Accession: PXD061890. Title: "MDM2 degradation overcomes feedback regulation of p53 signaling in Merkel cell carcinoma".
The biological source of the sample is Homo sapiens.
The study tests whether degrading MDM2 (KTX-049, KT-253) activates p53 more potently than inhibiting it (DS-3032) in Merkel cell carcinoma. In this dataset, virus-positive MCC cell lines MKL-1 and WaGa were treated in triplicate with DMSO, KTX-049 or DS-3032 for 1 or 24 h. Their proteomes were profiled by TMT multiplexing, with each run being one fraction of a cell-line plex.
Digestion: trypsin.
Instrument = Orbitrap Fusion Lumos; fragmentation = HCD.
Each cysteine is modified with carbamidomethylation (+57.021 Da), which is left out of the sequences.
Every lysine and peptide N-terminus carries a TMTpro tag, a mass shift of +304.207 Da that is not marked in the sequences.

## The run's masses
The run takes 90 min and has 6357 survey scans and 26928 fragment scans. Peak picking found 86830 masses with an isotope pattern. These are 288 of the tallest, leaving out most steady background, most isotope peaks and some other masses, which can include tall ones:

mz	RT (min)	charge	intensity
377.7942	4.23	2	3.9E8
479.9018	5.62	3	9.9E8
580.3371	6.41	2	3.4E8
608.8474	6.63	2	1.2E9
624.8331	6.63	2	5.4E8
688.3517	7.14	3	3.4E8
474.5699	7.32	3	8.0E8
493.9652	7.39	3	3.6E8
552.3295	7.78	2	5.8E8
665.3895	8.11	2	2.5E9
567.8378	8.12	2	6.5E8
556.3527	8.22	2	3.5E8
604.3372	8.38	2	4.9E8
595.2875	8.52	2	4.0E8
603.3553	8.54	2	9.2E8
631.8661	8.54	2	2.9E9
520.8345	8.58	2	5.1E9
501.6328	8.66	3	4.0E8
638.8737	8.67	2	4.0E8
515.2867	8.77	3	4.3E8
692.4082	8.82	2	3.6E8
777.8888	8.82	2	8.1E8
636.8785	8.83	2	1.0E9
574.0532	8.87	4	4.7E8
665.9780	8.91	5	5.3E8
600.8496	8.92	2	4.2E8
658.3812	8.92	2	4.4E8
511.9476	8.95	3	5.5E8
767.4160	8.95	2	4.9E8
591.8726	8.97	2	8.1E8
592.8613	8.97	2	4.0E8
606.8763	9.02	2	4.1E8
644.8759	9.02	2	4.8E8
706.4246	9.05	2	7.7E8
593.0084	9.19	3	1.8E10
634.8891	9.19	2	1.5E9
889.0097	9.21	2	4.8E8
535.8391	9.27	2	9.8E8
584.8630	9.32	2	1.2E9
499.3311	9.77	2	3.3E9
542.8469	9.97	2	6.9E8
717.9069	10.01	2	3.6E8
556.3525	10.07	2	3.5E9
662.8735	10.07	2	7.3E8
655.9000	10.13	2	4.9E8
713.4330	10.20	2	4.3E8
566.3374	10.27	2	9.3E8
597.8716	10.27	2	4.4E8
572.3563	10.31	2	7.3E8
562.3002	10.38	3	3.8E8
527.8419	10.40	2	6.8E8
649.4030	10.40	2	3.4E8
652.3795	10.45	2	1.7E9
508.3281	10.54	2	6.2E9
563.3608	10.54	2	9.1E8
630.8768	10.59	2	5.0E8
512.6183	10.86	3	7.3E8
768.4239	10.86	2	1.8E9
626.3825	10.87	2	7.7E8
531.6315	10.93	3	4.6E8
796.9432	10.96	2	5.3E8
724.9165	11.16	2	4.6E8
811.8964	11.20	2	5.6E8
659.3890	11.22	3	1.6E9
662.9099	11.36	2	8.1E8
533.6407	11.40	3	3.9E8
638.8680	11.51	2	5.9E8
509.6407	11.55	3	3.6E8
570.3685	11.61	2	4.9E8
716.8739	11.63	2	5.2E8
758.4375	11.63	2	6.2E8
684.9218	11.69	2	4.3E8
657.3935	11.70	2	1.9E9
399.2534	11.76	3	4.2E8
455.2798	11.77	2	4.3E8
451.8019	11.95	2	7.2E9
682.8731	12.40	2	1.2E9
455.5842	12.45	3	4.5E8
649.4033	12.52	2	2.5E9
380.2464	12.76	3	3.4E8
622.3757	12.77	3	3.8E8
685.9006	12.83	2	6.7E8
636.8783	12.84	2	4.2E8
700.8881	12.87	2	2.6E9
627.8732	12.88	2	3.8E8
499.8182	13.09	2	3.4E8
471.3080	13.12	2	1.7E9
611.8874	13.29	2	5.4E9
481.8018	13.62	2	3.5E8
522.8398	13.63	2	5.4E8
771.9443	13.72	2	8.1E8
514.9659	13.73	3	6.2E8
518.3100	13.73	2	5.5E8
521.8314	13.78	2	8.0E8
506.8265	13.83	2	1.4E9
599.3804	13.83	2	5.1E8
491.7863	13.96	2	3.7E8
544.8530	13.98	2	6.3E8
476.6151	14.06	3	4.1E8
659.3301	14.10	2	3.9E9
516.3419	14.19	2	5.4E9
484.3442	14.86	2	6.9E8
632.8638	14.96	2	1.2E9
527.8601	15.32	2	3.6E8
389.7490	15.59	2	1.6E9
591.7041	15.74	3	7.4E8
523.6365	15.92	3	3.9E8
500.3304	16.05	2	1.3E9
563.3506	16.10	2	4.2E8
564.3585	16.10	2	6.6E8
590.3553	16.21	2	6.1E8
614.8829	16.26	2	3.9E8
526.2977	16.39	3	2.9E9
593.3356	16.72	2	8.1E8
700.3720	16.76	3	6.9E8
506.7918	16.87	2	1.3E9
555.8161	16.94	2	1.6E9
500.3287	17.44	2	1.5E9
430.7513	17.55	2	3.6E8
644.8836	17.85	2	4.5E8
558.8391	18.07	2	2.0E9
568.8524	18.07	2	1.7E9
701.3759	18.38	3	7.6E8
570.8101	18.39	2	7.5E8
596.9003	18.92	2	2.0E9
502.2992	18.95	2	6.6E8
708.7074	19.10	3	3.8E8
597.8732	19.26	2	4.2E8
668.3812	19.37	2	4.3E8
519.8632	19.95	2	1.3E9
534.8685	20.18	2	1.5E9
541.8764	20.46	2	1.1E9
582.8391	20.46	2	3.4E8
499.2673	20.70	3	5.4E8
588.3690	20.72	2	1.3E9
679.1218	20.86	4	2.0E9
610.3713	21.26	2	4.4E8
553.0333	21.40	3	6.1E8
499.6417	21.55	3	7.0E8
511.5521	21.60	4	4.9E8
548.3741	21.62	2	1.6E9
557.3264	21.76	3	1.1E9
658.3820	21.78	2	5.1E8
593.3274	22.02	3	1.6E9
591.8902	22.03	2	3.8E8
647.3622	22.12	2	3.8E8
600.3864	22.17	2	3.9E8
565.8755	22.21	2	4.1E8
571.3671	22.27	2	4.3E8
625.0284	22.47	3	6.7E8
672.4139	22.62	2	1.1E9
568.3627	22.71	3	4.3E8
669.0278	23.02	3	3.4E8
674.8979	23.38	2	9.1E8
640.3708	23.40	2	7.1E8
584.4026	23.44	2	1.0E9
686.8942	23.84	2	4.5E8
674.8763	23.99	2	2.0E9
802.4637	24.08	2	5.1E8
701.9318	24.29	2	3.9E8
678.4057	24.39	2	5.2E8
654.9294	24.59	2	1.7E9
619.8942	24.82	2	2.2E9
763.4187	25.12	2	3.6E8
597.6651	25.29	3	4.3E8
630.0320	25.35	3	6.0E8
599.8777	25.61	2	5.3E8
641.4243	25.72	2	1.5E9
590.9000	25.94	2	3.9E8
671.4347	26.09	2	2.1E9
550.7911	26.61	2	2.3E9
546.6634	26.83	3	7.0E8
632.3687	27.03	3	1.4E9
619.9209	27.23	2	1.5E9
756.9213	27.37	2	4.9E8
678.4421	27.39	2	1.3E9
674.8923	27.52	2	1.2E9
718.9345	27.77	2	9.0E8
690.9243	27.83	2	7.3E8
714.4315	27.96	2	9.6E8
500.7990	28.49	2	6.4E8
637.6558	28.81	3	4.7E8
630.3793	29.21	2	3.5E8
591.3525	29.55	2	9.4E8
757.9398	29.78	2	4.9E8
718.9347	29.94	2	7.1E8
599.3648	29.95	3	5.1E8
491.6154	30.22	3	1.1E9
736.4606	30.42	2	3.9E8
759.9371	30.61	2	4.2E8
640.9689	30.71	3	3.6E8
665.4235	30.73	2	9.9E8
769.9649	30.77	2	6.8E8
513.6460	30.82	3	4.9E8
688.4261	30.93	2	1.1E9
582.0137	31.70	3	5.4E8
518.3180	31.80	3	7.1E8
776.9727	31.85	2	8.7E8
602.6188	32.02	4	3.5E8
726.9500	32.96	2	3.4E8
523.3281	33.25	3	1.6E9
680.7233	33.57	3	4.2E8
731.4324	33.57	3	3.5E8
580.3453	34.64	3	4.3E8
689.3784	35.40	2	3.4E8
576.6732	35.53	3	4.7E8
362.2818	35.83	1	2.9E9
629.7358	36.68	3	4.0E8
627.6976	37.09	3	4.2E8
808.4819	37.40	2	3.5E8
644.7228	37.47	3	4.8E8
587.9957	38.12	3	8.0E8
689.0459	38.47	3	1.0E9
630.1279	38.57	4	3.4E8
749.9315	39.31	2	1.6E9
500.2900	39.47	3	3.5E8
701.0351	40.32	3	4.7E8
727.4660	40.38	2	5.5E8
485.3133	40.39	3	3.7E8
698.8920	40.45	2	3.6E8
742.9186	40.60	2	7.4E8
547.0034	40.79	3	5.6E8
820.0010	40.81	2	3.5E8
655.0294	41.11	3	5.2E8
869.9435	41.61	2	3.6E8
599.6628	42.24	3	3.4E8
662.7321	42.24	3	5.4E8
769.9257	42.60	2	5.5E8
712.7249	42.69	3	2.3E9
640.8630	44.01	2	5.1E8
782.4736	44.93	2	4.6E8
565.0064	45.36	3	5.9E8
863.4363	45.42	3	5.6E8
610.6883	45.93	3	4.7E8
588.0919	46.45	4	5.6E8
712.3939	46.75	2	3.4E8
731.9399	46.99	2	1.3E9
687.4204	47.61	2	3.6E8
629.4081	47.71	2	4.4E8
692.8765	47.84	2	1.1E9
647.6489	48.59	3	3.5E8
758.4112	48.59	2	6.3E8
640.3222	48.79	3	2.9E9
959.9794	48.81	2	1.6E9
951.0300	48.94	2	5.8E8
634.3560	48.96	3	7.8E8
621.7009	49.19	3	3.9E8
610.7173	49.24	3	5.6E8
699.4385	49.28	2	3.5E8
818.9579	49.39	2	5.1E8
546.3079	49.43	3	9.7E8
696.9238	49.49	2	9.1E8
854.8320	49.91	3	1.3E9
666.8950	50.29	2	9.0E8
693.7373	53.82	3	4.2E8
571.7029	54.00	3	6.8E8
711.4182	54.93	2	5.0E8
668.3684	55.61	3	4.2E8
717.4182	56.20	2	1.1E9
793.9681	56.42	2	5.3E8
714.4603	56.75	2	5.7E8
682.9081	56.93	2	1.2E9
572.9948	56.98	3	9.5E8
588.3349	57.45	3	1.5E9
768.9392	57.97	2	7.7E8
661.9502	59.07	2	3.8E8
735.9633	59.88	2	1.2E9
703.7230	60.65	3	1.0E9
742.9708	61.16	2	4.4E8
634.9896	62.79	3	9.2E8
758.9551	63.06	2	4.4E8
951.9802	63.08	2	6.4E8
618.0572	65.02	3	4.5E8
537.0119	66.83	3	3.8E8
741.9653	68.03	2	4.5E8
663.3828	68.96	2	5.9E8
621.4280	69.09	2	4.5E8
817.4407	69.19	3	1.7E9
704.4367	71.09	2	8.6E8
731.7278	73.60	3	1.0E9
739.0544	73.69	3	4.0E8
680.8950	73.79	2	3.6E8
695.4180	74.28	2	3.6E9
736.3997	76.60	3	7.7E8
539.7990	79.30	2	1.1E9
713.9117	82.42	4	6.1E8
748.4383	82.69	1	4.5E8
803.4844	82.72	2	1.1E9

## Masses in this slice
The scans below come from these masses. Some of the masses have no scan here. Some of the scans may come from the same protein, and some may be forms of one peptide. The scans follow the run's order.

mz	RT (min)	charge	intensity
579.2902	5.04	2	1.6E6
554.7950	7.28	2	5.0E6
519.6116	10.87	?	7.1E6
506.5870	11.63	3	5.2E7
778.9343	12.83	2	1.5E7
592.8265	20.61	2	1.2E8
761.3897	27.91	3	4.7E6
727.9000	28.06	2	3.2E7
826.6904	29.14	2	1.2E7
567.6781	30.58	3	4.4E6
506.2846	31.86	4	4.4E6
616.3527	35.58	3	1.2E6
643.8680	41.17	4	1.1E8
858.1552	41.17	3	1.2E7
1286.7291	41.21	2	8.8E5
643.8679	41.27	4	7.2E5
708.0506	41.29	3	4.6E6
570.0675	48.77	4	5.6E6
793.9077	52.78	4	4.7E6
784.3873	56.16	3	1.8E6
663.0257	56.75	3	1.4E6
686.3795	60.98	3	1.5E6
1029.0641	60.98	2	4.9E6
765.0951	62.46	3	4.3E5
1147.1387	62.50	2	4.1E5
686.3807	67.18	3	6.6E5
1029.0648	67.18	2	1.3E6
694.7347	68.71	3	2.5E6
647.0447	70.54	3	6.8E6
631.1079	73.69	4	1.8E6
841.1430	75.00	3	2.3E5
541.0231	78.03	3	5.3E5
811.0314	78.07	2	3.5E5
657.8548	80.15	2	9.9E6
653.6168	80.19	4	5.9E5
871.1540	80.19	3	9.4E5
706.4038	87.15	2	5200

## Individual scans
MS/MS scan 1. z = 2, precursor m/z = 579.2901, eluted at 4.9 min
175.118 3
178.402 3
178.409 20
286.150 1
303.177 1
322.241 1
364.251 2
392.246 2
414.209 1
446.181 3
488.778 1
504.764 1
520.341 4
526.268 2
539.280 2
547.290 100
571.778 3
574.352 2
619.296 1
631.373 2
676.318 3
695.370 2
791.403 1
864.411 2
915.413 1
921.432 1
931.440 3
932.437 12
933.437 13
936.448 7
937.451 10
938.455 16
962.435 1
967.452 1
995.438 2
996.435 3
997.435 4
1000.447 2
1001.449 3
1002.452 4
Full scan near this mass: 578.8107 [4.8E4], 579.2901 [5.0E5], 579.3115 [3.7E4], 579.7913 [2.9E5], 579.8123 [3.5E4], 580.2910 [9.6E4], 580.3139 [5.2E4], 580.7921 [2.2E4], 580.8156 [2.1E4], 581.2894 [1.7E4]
Proposed peptide: SM(ox)VGCQR - probable
Source protein: Fatty acid synthase (FASN, P49327)
Fragment assignments:
y1 175.118
y2-NH3 286.150
y2 303.177
a1 364.251
b1 392.246
y3-NH3 446.181
b2 539.280
p-CH4SO(2+) 547.290
b3-CH4SO 574.352
y5 619.296
b4-CH4SO 631.373
b4 695.370
b5-CH4SO 791.403

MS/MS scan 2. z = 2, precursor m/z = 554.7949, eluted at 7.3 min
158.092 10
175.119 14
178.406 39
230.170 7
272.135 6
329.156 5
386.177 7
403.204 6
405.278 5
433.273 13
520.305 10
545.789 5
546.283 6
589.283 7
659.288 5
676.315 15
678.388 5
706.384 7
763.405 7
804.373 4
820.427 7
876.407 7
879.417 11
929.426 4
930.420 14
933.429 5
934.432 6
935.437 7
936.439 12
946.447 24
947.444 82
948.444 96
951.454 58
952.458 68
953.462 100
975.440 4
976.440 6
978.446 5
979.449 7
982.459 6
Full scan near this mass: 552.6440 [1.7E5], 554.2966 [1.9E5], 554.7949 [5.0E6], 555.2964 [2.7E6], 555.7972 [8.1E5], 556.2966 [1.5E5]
Proposed peptide: QSWGGGGR - confident
Source protein: Low density lipoprotein receptor adapter protein 1 (LDLRAP1, Q5SW96)
Fragment assignments:
y1-NH3 158.092
y1 175.119
y3-NH3 272.135
y4-NH3 329.156
y5-NH3 386.177
y5 403.204
a1 405.278
b1 433.273
b2 520.305
p-H2O(2+) 545.789
p-NH3(2+) 546.283
y6 589.283
y7-NH3 659.288
y7 676.315
a3 678.388
b3 706.384
b4 763.405
b5 820.427

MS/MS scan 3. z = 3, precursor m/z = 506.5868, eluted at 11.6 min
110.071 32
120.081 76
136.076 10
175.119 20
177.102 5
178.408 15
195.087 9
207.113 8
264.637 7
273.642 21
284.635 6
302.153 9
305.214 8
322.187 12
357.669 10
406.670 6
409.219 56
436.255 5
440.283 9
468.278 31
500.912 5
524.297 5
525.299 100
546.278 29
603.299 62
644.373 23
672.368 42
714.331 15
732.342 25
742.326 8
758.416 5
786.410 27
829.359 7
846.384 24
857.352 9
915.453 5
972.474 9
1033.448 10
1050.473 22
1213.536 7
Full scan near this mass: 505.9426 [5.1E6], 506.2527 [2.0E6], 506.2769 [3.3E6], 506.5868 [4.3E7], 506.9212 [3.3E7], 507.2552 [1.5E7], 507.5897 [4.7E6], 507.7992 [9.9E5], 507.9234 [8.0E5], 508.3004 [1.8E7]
Proposed peptide: YGFNEGHSFR - confident
Source protein: Large ribosomal subunit protein uL15m (MRPL15, Q9P015)
Fragment assignments:
Imm-H 110.071
Imm-F 120.081
Imm-Y 136.076
y1 175.119
int GH 195.087
y4-H2O(2+) 264.637
y4(2+) 273.642
y5(2+) 302.153
cleaved tag 305.214
y2 322.187
y6-H2O(2+) 357.669
y3 409.219
a1 440.283
b1 468.278
p-NH3(3+) 500.912
b2 525.299
y4 546.278
y5 603.299
a3 644.373
b3 672.368
y6-H2O 714.331
y6 732.342
a4 758.416
b4 786.410
y7-NH3 829.359
y7 846.384
b5 915.453
b6 972.474
y9-NH3 1033.448
y9 1050.473

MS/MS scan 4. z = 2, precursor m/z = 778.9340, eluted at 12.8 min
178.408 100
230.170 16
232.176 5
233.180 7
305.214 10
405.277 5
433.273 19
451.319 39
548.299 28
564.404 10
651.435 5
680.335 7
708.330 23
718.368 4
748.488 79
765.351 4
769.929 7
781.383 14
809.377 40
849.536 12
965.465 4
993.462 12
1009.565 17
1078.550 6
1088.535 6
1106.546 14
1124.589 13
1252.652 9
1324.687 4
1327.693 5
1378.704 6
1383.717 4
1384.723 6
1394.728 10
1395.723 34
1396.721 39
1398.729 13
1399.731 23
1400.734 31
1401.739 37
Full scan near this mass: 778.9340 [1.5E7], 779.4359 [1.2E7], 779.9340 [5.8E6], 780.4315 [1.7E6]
Proposed peptide: QDCTPSLK - confident
Source protein: Low density lipoprotein receptor adapter protein 1 (LDLRAP1, Q5SW96)
Fragment assignments:
cleaved tag 305.214
a1 405.277
b1 433.273
y1 451.319
b2 548.299
y2 564.404
y3 651.435
a3 680.335
b3 708.330
y4 748.488
p-H2O(2+) 769.929
a4 781.383
b4 809.377
y5 849.536
a6 965.465
b6 993.462
y6 1009.565
a7 1078.550
b7-H2O 1088.535
b7 1106.546
y7 1124.589

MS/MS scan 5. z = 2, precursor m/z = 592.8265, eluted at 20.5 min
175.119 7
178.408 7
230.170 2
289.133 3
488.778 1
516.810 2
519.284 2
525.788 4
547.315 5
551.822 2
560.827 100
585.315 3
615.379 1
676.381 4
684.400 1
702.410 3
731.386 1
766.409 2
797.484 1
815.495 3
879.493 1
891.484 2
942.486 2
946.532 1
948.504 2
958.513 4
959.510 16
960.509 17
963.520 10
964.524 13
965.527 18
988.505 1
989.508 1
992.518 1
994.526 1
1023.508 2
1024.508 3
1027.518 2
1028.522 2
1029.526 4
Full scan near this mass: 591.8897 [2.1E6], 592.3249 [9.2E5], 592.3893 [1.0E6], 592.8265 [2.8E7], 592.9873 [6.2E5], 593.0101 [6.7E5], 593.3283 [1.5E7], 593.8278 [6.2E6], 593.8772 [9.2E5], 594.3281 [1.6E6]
Proposed peptide: GM(ox)GLSLMR - probable
Source protein: Fatty acid synthase (FASN, P49327)
Fragment assignments:
y1 175.119
y2-NH3 289.133
p-CH4SO(2+) 560.827
b4-CH4SO 615.379
y6 676.381
b5-CH4SO 702.410
b5 766.409
b6-CH4SO 815.495
b6 879.493
b7-CH4SO 946.532
b7-H2O 992.518

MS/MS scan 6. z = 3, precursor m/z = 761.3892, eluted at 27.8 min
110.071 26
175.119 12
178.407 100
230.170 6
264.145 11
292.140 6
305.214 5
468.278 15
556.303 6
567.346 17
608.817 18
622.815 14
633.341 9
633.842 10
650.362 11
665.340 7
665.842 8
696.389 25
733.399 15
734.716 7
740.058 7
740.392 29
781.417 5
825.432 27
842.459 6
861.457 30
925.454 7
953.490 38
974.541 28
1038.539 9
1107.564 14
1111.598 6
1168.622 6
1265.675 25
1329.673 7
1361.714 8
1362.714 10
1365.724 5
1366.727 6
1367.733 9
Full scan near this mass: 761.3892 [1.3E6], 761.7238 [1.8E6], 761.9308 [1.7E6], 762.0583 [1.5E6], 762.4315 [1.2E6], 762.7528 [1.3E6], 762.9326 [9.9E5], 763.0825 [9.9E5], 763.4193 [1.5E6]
Proposed peptide: YVEEQPGHLQM(ox)GFASIR - confident
Source protein: MICOS complex subunit MIC27 (APOOL, Q6UXV4)
Fragment assignments:
Imm-H 110.071
y1 175.119
int PGH 292.140
cleaved tag 305.214
b1 468.278
b2 567.346
b8(2+) 622.815
y6-NH3 633.341
y6 650.362
y12(2+) 665.340
y12(2+) iso1 665.842
b3 696.389
y7-CH4SO 733.399
p-CH4SO(3+) 740.058
b4 825.432
y8-CH4SO 861.457
y8 925.454
b5 953.490
y9-CH4SO 974.541
y9 1038.539
b7 1107.564
y10-CH4SO 1111.598
y11-CH4SO 1168.622
y12-CH4SO 1265.675
y12 1329.673

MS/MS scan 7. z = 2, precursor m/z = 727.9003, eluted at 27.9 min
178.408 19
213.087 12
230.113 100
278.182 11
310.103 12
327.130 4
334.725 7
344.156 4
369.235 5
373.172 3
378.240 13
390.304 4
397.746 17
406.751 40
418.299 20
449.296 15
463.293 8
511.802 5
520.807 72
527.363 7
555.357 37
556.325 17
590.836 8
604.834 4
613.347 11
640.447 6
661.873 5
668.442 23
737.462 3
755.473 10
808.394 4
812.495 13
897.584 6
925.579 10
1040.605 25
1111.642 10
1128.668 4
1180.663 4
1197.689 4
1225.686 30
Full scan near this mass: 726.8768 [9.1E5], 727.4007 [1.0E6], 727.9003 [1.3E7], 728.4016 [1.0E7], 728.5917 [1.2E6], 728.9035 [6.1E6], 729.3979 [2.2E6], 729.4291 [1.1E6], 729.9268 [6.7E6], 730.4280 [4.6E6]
Proposed peptide: LHLSGIDANPN - confident
Source protein: Fatty acid synthase (FASN, P49327)
Fragment assignments:
y2-NH3 213.087
y2 230.113
y3-NH3 327.130
y3 344.156
int SGID 373.172
a1 390.304
b5-H2O(2+) 397.746
b5(2+) 406.751
b1 418.299
b6(2+) 463.293
b7-H2O(2+) 511.802
b7(2+) 520.807
a2 527.363
b2 555.357
b8(2+) 556.325
b9-NH3(2+) 604.834
b9(2+) 613.347
a3 640.447
b10(2+) 661.873
b3 668.442
b4-H2O 737.462
b4 755.473
b5 812.495
a6 897.584
b6 925.579
b7 1040.605
b8 1111.642
a9 1197.689
b9 1225.686

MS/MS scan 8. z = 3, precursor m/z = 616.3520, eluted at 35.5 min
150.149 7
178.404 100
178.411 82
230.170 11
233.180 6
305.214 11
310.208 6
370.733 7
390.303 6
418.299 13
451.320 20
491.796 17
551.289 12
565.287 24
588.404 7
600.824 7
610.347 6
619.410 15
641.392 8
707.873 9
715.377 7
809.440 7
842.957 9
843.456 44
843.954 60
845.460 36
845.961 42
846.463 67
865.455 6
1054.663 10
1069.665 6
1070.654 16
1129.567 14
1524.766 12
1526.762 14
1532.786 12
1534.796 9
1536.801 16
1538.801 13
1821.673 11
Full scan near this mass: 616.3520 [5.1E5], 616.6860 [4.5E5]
Proposed peptide: LGSSSEIEVPAK + a sodium ion in place of a proton (+21.982 Da) (site open) - possible
Source protein: MICOS complex subunit MIC27 (APOOL, Q6UXV4), if the peptide is right
Fragment assignments:
cleaved tag 305.214
y3(2+) 310.208
a1 390.303
b1 418.299
y1 451.320
y6(2+) 491.796
p-H2O(3+) 610.347
y3 619.410
y11(2+) 715.377
b6 865.455
b8 1129.567

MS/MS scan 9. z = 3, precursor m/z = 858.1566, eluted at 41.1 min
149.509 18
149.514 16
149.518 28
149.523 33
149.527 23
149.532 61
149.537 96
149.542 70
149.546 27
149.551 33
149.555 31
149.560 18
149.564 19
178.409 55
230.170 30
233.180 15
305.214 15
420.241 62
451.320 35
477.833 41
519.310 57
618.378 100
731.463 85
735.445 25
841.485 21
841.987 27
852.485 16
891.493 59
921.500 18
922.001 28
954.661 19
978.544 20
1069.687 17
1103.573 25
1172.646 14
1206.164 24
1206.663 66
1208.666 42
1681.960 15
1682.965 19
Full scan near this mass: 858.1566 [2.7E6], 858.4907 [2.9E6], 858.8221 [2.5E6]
Proposed peptide: DVVICPDASLEDAKK - confident
Source protein: Parkinson disease protein 7 (PARK7, Q99497)
Fragment assignments:
cleaved tag 305.214
b1 420.241
y1 451.320
y3(2+) 477.833
b2 519.310
b3 618.378
b4 731.463
y8(2+) 735.445
y10(2+) 841.485
y10(2+) iso1 841.987
p-NH3(3+) 852.485
b5 891.493
y11(2+) 921.500
y11(2+) iso1 922.001
y3 954.661
y4 1069.687
b7 1103.573
y10 1681.960
y10 iso1 1682.965

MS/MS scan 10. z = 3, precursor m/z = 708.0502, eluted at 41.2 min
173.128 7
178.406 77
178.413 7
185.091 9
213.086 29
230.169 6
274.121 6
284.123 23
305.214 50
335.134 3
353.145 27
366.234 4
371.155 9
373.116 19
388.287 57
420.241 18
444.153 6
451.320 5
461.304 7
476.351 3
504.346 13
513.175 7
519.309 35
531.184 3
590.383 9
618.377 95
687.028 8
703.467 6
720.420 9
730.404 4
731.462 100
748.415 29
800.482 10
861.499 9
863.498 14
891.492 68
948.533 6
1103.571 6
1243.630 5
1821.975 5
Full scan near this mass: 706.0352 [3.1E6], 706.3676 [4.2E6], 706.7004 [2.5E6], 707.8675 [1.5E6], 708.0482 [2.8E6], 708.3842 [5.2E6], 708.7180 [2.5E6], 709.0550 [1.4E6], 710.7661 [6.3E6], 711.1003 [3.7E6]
Proposed peptide: DVVICPDASLED(-h2o)AK - unlikely or DVVICPDASLE(-h2o)DAK - unlikely
The doubt is over which residue is modified.
Source protein: Parkinson disease protein 7 (PARK7, Q99497), if the peptide is right
Fragment assignments for the leading candidate:
int PD-CO 185.091
int PD 213.086
int IC 274.121
int PDA 284.123
cleaved tag 305.214
int PDAS 371.155
int CPD 373.116
b1 420.241
int CPDA 444.153
y1 451.320
y2-H2O 504.346
b2 519.309
a3 590.383
b3 618.377
a4 703.467
y4-H2O 730.404
b4 731.462
y4 748.415
y5 861.499
a5 863.498
b5 891.492
y6 948.533
b7 1103.571
b9-H2O 1243.630

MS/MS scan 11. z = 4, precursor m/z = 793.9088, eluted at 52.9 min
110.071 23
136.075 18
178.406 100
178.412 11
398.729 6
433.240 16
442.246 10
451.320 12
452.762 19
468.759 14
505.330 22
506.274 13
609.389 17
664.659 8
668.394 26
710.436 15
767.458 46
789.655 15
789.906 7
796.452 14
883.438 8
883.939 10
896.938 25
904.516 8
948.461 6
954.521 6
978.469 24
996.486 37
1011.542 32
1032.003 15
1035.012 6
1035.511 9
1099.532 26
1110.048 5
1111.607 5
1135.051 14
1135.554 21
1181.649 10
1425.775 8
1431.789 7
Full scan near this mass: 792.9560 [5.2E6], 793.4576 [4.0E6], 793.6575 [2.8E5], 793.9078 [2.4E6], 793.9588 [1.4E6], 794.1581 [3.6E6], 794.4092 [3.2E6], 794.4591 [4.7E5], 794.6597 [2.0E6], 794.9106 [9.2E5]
Proposed peptide: SLYQSAGVAPESFEYIEAHGTGTK with a sodium ion in place of a proton (+21.982 Da) (unlocalised) - probable
Source protein: Fatty acid synthase (FASN, P49327)
Fragment assignments:
Imm-H 110.071
Imm-Y 136.075
y1 451.320
y6(2+) 452.762
b2 505.330
y3 609.389
y15(3+) 664.659
b3 668.394
y4 710.436
y5 767.458
p-NH3(4+) 789.655
p-NH3(4+) iso1 789.906
b4 796.452
y6 904.516
b6 954.521
y15(2+) 996.486
b7 1011.542
y16(2+) 1032.003
y18(2+) 1110.048
b9 1181.649

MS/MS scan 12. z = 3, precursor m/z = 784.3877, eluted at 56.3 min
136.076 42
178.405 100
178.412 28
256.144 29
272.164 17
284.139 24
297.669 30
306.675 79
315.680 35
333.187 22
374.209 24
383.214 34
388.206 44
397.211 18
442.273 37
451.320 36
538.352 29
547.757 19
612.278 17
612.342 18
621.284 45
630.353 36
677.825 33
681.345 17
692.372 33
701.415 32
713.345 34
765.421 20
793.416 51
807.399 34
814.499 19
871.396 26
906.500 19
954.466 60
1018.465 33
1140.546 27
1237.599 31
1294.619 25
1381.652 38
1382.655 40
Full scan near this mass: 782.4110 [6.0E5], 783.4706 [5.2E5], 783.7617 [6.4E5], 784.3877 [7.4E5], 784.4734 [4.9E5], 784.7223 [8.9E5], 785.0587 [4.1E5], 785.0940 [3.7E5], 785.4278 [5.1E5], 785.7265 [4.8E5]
Proposed peptide: HTSYISGPWFDM(ox)YLSAR - confident
Source protein: Carnitine O-palmitoyltransferase 2, mitochondrial (CPT2, P23786)
Fragment assignments:
Imm-Y 136.076
b2(2+) 272.164
b3-H2O(2+) 306.675
b3(2+) 315.680
y3 333.187
b4-H2O(2+) 388.206
b4(2+) 397.211
b1 442.273
b3-H2O 612.342
b3 630.353
y6-CH4SO 692.372
a4 765.421
b4 793.416
y7-CH4SO 807.399
y7 871.396
b5 906.500
y8-CH4SO 954.466
y8 1018.465
y9-CH4SO 1140.546
y10-CH4SO 1237.599
y11-CH4SO 1294.619
y12-CH4SO 1381.652
y12-CH4SO iso1 1382.655

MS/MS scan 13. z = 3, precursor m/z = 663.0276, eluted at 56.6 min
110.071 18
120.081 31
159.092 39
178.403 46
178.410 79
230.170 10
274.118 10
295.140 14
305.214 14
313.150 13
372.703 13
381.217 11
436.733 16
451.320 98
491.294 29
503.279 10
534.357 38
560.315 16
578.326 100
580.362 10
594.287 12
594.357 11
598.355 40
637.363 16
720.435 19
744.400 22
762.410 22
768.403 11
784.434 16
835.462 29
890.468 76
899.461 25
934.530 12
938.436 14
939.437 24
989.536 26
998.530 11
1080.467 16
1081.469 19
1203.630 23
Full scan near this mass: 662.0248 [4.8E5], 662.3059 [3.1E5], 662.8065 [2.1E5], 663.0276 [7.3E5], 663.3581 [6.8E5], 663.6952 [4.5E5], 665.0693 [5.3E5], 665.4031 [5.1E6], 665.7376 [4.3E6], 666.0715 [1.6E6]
Proposed peptide: WSPSQVVDWM(ox)K - confident
Source protein: Connector enhancer of kinase suppressor of ras 2 (CNKSR2, Q8WXI2)
Fragment assignments:
Imm-W 159.092
int PSQ-H2O 295.140
cleaved tag 305.214
int PSQ 313.150
y1 451.320
b1 491.294
y2-CH4SO 534.357
b2-H2O 560.315
b2 578.326
y2 598.355
y3-CH4SO 720.435
b4-H2O 744.400
b4 762.410
y3 784.434
y4-CH4SO 835.462
b5 890.468
y4 899.461
y5-CH4SO 934.530
b6 989.536
y5 998.530
b8 1203.630

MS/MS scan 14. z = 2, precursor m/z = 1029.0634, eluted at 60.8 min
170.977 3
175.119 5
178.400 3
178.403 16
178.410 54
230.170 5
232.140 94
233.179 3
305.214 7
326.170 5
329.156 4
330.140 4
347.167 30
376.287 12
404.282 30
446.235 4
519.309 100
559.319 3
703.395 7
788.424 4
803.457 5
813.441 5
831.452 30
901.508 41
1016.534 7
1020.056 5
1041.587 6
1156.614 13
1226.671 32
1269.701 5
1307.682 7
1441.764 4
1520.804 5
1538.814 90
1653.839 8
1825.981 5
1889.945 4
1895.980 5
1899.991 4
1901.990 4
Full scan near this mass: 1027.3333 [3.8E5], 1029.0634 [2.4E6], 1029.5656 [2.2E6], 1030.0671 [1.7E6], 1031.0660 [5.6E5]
Proposed peptide: VDPSQPIDLTQLVN(deam)GR - confident
Source protein: Large ribosomal subunit protein uL15m (MRPL15, Q9P015)
Fragment assignments:
y1 175.119
y2 232.140
cleaved tag 305.214
int PID 326.170
y3-H2O 329.156
y3-NH3 330.140
y3 347.167
a1 376.287
b1 404.282
y4 446.235
b2 519.309
y5 559.319
b4 703.395
y7 788.424
a5 803.457
b5-H2O 813.441
b5 831.452
y8 901.508
y9 1016.534
p-H2O(2+) 1020.056
b7 1041.587
b8 1156.614
y11 1226.671
b9 1269.701
y13 1441.764
y14-H2O 1520.804
y14 1538.814
y15 1653.839
b14 1825.981

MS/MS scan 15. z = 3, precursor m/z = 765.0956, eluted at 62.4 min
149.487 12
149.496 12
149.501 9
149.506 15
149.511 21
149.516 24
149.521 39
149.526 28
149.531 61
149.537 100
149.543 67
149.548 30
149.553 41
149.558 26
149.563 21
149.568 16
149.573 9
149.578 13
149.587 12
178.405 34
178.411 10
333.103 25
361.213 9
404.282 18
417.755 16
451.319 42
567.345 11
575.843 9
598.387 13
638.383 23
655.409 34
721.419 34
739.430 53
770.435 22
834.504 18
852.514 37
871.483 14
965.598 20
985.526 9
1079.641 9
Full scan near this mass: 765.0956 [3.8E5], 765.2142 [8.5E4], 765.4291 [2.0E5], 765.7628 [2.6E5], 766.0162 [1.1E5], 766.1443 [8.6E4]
Proposed peptide: VYATILNAGTNTDGFK - confident
Source protein: Fatty acid synthase (FASN, P49327)
Fragment assignments:
b1 404.282
y1 451.319
b2 567.345
y2 598.387
b3 638.383
y3 655.409
b4-H2O 721.419
b4 739.430
y4 770.435
b5-H2O 834.504
b5 852.514
y5 871.483
b6 965.598
y6 985.526
b7 1079.641

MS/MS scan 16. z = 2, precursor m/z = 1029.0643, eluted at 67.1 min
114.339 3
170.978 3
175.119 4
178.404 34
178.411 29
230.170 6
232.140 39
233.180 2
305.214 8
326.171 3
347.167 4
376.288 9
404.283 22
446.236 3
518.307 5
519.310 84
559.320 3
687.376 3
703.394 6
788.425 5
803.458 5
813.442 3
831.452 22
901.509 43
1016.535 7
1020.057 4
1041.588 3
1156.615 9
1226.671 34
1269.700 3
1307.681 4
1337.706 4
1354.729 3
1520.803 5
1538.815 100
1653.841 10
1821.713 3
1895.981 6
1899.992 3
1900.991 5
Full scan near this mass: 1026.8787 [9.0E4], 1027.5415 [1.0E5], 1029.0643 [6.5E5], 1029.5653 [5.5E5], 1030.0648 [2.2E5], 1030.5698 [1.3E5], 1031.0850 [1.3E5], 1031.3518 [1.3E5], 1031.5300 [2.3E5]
Same precursor as scan 14, but 6 min later. Recurring here: scan 14's y4, y5, y7, y8, y9, y11, y14 and y15.
Proposed peptide: VDPSQPIDLTQLVN(deam)GR - confident
Source protein: Large ribosomal subunit protein uL15m (MRPL15, Q9P015)
Fragment assignments:
y1 175.119
y2 232.140
cleaved tag 305.214
int PID 326.171
y3 347.167
a1 376.288
b1 404.283
y4 446.236
b2 519.310
y5 559.320
y6 687.376
b4 703.394
y7 788.425
a5 803.458
b5-H2O 813.442
b5 831.452
y8 901.509
y9 1016.535
p-H2O(2+) 1020.057
b7 1041.588
b8 1156.615
y11 1226.671
b9 1269.700
y12-NH3 1337.706
y12 1354.729
y14-H2O 1520.803
y14 1538.815
y15 1653.841

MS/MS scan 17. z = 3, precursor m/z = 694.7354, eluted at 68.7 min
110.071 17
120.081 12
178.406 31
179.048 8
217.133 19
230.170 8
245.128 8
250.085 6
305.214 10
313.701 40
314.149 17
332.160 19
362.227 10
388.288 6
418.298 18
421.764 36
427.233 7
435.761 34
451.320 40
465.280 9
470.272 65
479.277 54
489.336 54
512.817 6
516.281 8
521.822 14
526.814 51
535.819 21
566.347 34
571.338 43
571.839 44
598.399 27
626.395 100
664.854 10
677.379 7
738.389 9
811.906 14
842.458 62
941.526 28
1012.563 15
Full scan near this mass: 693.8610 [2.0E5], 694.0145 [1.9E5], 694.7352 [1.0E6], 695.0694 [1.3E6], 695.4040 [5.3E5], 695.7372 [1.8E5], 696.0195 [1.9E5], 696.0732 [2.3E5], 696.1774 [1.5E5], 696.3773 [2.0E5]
Proposed peptide: LAHPFSLAVFEDK - confident
Source protein: Low-density lipoprotein receptor (LDLR, P01130)
Fragment assignments:
Imm-H 110.071
Imm-F 120.081
int PF-CO 217.133
int PF 245.128
cleaved tag 305.214
b3(2+) 313.701
int PFS-H2O 314.149
int PFS 332.160
b4(2+) 362.227
b1 418.298
b5(2+) 435.761
y1 451.320
b6-H2O(2+) 470.272
b6(2+) 479.277
b2 489.336
int PFSLA 516.281
b7-H2O(2+) 526.814
b7(2+) 535.819
y2 566.347
b8(2+) 571.338
b8(2+) iso1 571.839
a3 598.399
b3 626.395
y3-H2O 677.379
y4 842.458
y5 941.526
y6 1012.563

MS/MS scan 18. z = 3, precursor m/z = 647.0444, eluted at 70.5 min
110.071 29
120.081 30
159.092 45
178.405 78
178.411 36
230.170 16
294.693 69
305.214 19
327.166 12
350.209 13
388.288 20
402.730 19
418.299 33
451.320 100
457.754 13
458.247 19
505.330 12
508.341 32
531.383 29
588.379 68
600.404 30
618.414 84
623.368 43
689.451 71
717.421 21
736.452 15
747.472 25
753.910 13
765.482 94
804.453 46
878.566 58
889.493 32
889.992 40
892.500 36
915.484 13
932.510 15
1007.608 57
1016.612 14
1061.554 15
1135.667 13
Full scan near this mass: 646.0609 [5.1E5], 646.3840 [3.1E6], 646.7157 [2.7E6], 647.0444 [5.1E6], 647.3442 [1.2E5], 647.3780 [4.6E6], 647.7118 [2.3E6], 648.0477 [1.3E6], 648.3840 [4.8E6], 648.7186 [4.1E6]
Proposed peptide: LLSFLEQSEHK - confident
Source protein: BRCA1-A complex subunit RAP80 (UIMC1, Q96RL1)
Fragment assignments:
Imm-H 110.071
Imm-F 120.081
y2(2+) 294.693
cleaved tag 305.214
y3-H2O(2+) 350.209
y4(2+) 402.730
b1 418.299
y1 451.320
y5-H2O(2+) 457.754
y5-NH3(2+) 458.247
b2 531.383
y2 588.379
b3-H2O 600.404
b3 618.414
y3 717.421
b4-H2O 747.472
b4 765.482
y4 804.453
b5 878.566
y5-NH3 915.484
y5 932.510
b6 1007.608
y6 1061.554
b7 1135.667

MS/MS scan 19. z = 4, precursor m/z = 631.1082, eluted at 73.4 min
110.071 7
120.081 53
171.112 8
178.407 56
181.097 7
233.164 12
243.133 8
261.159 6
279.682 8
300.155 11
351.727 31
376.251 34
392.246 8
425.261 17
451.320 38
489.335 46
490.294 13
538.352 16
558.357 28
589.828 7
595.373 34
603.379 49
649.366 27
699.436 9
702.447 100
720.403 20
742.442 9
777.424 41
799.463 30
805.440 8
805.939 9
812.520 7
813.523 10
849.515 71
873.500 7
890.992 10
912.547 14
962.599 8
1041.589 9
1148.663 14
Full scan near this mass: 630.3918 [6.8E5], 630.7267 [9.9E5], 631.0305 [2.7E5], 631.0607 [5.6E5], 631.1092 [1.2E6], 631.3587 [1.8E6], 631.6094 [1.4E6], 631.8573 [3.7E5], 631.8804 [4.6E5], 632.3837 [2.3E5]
Proposed peptide: AICAGPTALLAHEIGFGSK - confident
Source protein: Parkinson disease protein 7 (PARK7, Q99497)
Fragment assignments:
Imm-H 110.071
Imm-F 120.081
int IG 171.112
int EI 243.133
int EIG 300.155
b1 376.251
y1 451.320
b2 489.335
y2 538.352
y8(2+) 589.828
y3 595.373
b3 649.366
b4 720.403
y4 742.442
b5 777.424
y5 799.463
b13(2+) 805.440
b13(2+) iso1 805.939
y6 912.547
y7 1041.589

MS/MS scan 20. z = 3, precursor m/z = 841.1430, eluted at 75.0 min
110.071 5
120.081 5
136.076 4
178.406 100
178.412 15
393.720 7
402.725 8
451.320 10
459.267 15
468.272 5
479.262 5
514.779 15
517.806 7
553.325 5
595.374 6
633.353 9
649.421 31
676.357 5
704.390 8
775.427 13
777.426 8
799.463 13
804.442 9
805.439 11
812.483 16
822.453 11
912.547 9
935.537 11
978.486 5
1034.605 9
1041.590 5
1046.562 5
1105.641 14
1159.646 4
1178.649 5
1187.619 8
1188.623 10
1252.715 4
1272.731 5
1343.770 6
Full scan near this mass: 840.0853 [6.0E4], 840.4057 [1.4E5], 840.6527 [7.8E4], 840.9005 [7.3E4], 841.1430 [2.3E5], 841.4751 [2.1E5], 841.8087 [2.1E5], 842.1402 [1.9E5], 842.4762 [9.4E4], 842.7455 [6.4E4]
The same neutral mass as scan 19, in a different charge state, but 2 min later. Shared peaks include that scan's b5, b13(2+), y1, y3, y5, y6 and y7.
Proposed peptide: AICAGPTALLAHEIGFGSK - confident
Source protein: Parkinson disease protein 7 (PARK7, Q99497)
Fragment assignments:
Imm-H 110.071
Imm-F 120.081
y1 451.320
y3 595.374
b5 777.426
y5 799.463
b13(2+) 805.439
y6 912.547
y7 1041.590
b8 1046.562
b9 1159.646
y8 1178.649
b10 1272.731
b11 1343.770

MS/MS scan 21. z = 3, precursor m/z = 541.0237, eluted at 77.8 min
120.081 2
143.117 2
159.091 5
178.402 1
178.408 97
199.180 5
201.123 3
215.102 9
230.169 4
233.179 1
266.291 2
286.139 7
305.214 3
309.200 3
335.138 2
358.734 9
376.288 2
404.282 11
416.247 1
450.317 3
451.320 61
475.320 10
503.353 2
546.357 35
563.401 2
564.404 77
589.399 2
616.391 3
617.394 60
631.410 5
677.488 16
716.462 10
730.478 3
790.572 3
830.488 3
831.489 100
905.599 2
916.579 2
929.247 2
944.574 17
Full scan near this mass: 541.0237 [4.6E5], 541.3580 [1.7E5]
Proposed peptide: VAAAVDLIIK - confident
Source protein: Fatty acid synthase (FASN, P49327)
Fragment assignments:
int VD 215.102
int AVD 286.139
cleaved tag 305.214
a1 376.288
b1 404.282
y1 451.320
b2 475.320
b3 546.357
y2 564.404
a4 589.399
b4 617.394
y3 677.488
b5 716.462
y4 790.572
b6 831.489
y5 905.599
a7 916.579
b7 944.574

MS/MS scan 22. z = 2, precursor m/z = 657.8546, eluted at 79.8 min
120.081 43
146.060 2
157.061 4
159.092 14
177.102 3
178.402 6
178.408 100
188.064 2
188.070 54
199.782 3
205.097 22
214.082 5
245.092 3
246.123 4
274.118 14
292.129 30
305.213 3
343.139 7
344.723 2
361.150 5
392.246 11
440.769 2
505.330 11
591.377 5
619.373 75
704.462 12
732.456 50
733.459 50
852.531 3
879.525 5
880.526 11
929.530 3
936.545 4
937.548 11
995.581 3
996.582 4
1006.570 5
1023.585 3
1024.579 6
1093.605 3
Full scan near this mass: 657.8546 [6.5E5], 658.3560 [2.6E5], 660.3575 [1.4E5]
Proposed peptide: SLNIFGSSW - confident
Source protein: V-type proton ATPase 116 kDa subunit a 1 (ATP6V0A1, Q93050) (or a close relative)
Fragment assignments:
Imm-F 120.081
Imm-W 159.092
y1 205.097
y2-H2O 274.118
y2 292.129
cleaved tag 305.213
y3-H2O 361.150
b1 392.246
b2 505.330
a3 591.377
b3 619.373
a4 704.462
b4 732.456
b5 879.525
b6 936.545
a7 995.581
b7 1023.585

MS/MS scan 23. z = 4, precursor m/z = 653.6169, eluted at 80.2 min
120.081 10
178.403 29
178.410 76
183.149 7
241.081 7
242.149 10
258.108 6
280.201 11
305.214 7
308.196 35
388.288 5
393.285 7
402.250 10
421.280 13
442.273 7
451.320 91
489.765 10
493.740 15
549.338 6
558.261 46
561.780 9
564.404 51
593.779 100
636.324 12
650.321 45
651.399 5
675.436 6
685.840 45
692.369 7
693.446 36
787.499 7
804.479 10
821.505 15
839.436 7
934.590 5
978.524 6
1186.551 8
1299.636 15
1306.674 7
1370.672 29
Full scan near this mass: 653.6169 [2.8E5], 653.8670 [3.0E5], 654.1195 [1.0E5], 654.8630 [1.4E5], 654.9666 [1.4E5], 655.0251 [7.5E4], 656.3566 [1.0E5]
Proposed peptide: HSYFM(ox)EAIAPPLLQELK - confident
Source protein: Fatty acid synthase (FASN, P49327)
Fragment assignments:
Imm-F 120.081
int LQ 242.149
int QE 258.108
cleaved tag 305.214
int PPL 308.196
y4-H2O(2+) 402.250
int PPLL 421.280
b1 442.273
y1 451.320
b5(2+) 493.740
int PPLLQ 549.338
b6(2+) 558.261
y2 564.404
b7(2+) 593.779
b8(2+) 650.321
y3-H2O 675.436
b9(2+) 685.840
b3 692.369
y3 693.446
y4-NH3 804.479
y4 821.505
b4 839.436
y5 934.590
b7 1186.551
b8 1299.636
b9-CH4SO 1306.674
b9 1370.672

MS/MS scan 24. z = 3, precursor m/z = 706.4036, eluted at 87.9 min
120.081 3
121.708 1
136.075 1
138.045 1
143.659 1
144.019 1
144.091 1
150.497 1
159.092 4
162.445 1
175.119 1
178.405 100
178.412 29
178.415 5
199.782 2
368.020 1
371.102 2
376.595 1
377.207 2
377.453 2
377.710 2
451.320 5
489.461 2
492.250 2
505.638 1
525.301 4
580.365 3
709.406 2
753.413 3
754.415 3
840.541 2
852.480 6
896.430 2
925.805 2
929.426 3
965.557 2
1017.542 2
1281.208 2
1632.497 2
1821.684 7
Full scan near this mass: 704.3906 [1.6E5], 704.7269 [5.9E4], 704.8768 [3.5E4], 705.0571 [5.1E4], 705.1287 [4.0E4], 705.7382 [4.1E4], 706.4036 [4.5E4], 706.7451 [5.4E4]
Proposed peptide: no confident match

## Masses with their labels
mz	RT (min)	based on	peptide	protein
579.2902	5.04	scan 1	SM(ox)VGCQR	FASN
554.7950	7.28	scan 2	QSWGGGGR	LDLRAP1
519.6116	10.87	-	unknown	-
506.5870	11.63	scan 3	YGFNEGHSFR	MRPL15
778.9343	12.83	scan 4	QDCTPSLK	LDLRAP1
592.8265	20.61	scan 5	GM(ox)GLSLMR	FASN
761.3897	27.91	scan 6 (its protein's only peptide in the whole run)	YVEEQPGHLQM(ox)GFASIR	APOOL (rests on one peptide)
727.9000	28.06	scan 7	LHLSGIDANPN	FASN
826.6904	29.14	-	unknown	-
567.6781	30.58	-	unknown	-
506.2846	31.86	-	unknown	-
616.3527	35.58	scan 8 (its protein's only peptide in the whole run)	LGSSSEIEVPAK plus a sodium ion in place of a proton (+21.982 Da), site not determined (only a guess)	APOOL, if the peptide is right (rests on one peptide)
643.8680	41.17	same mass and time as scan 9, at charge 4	DVVICPDASLEDAKK	PARK7
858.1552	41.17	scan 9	DVVICPDASLEDAKK	PARK7
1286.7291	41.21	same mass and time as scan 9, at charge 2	DVVICPDASLEDAKK	PARK7
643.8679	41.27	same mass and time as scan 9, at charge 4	DVVICPDASLEDAKK	PARK7
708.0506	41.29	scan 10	DVVICPDASLED(-h2o)AK (only a guess)	PARK7, if the peptide is right
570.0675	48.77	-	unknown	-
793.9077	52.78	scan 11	SLYQSAGVAPESFEYIEAHGTGTK with a sodium ion in place of a proton (+21.982 Da); the site is not settled	FASN
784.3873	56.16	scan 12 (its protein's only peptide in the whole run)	HTSYISGPWFDM(ox)YLSAR	CPT2 (rests on one peptide)
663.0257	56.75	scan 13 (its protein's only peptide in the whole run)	WSPSQVVDWM(ox)K	CNKSR2 (rests on one peptide)
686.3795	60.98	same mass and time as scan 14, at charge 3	VDPSQPIDLTQLVN(deam)GR	MRPL15
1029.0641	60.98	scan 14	VDPSQPIDLTQLVN(deam)GR	MRPL15
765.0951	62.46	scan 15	VYATILNAGTNTDGFK	FASN
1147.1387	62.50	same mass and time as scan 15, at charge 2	VYATILNAGTNTDGFK	FASN
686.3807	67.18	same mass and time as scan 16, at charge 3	VDPSQPIDLTQLVN(deam)GR	MRPL15
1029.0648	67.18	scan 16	VDPSQPIDLTQLVN(deam)GR	MRPL15
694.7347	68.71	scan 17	LAHPFSLAVFEDK	LDLR
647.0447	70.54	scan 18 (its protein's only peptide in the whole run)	LLSFLEQSEHK	UIMC1 (rests on one peptide)
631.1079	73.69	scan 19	AICAGPTALLAHEIGFGSK	PARK7
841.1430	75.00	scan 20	AICAGPTALLAHEIGFGSK	PARK7
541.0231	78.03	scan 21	VAAAVDLIIK	FASN
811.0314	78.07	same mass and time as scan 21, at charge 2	VAAAVDLIIK	FASN
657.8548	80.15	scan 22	SLNIFGSSW	ATP6V0A1 (or a close relative)
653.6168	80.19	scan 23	HSYFM(ox)EAIAPPLLQELK	FASN
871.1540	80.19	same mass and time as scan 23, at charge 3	HSYFM(ox)EAIAPPLLQELK	FASN
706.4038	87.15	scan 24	unknown	-

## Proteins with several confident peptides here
- Scans 1, 5, 7, 11, 15, 21 and 23: 7 peptides of Fatty acid synthase (FASN, P49327). These scans cover residues 131-137, 242-257, 275-298, 505-512, 683-699, 803-813 and 2397-2406 of its 2511 residues.
- Scans 2 and 4: 2 peptides of Low density lipoprotein receptor adapter protein 1 (LDLRAP1, Q5SW96). These scans cover residues 20-27 and 197-204 of its 308 residues.
- Scans 3, 14 and 16: 2 peptides of Large ribosomal subunit protein uL15m (MRPL15, Q9P015). These scans cover residues 81-90 and 110-125 of its 296 residues.
- Scans 9, 19 and 20: 2 peptides of Parkinson disease protein 7 (PARK7, Q99497). These scans cover residues 49-63 and 104-122 of its 189 residues. Scan 10 may belong here too.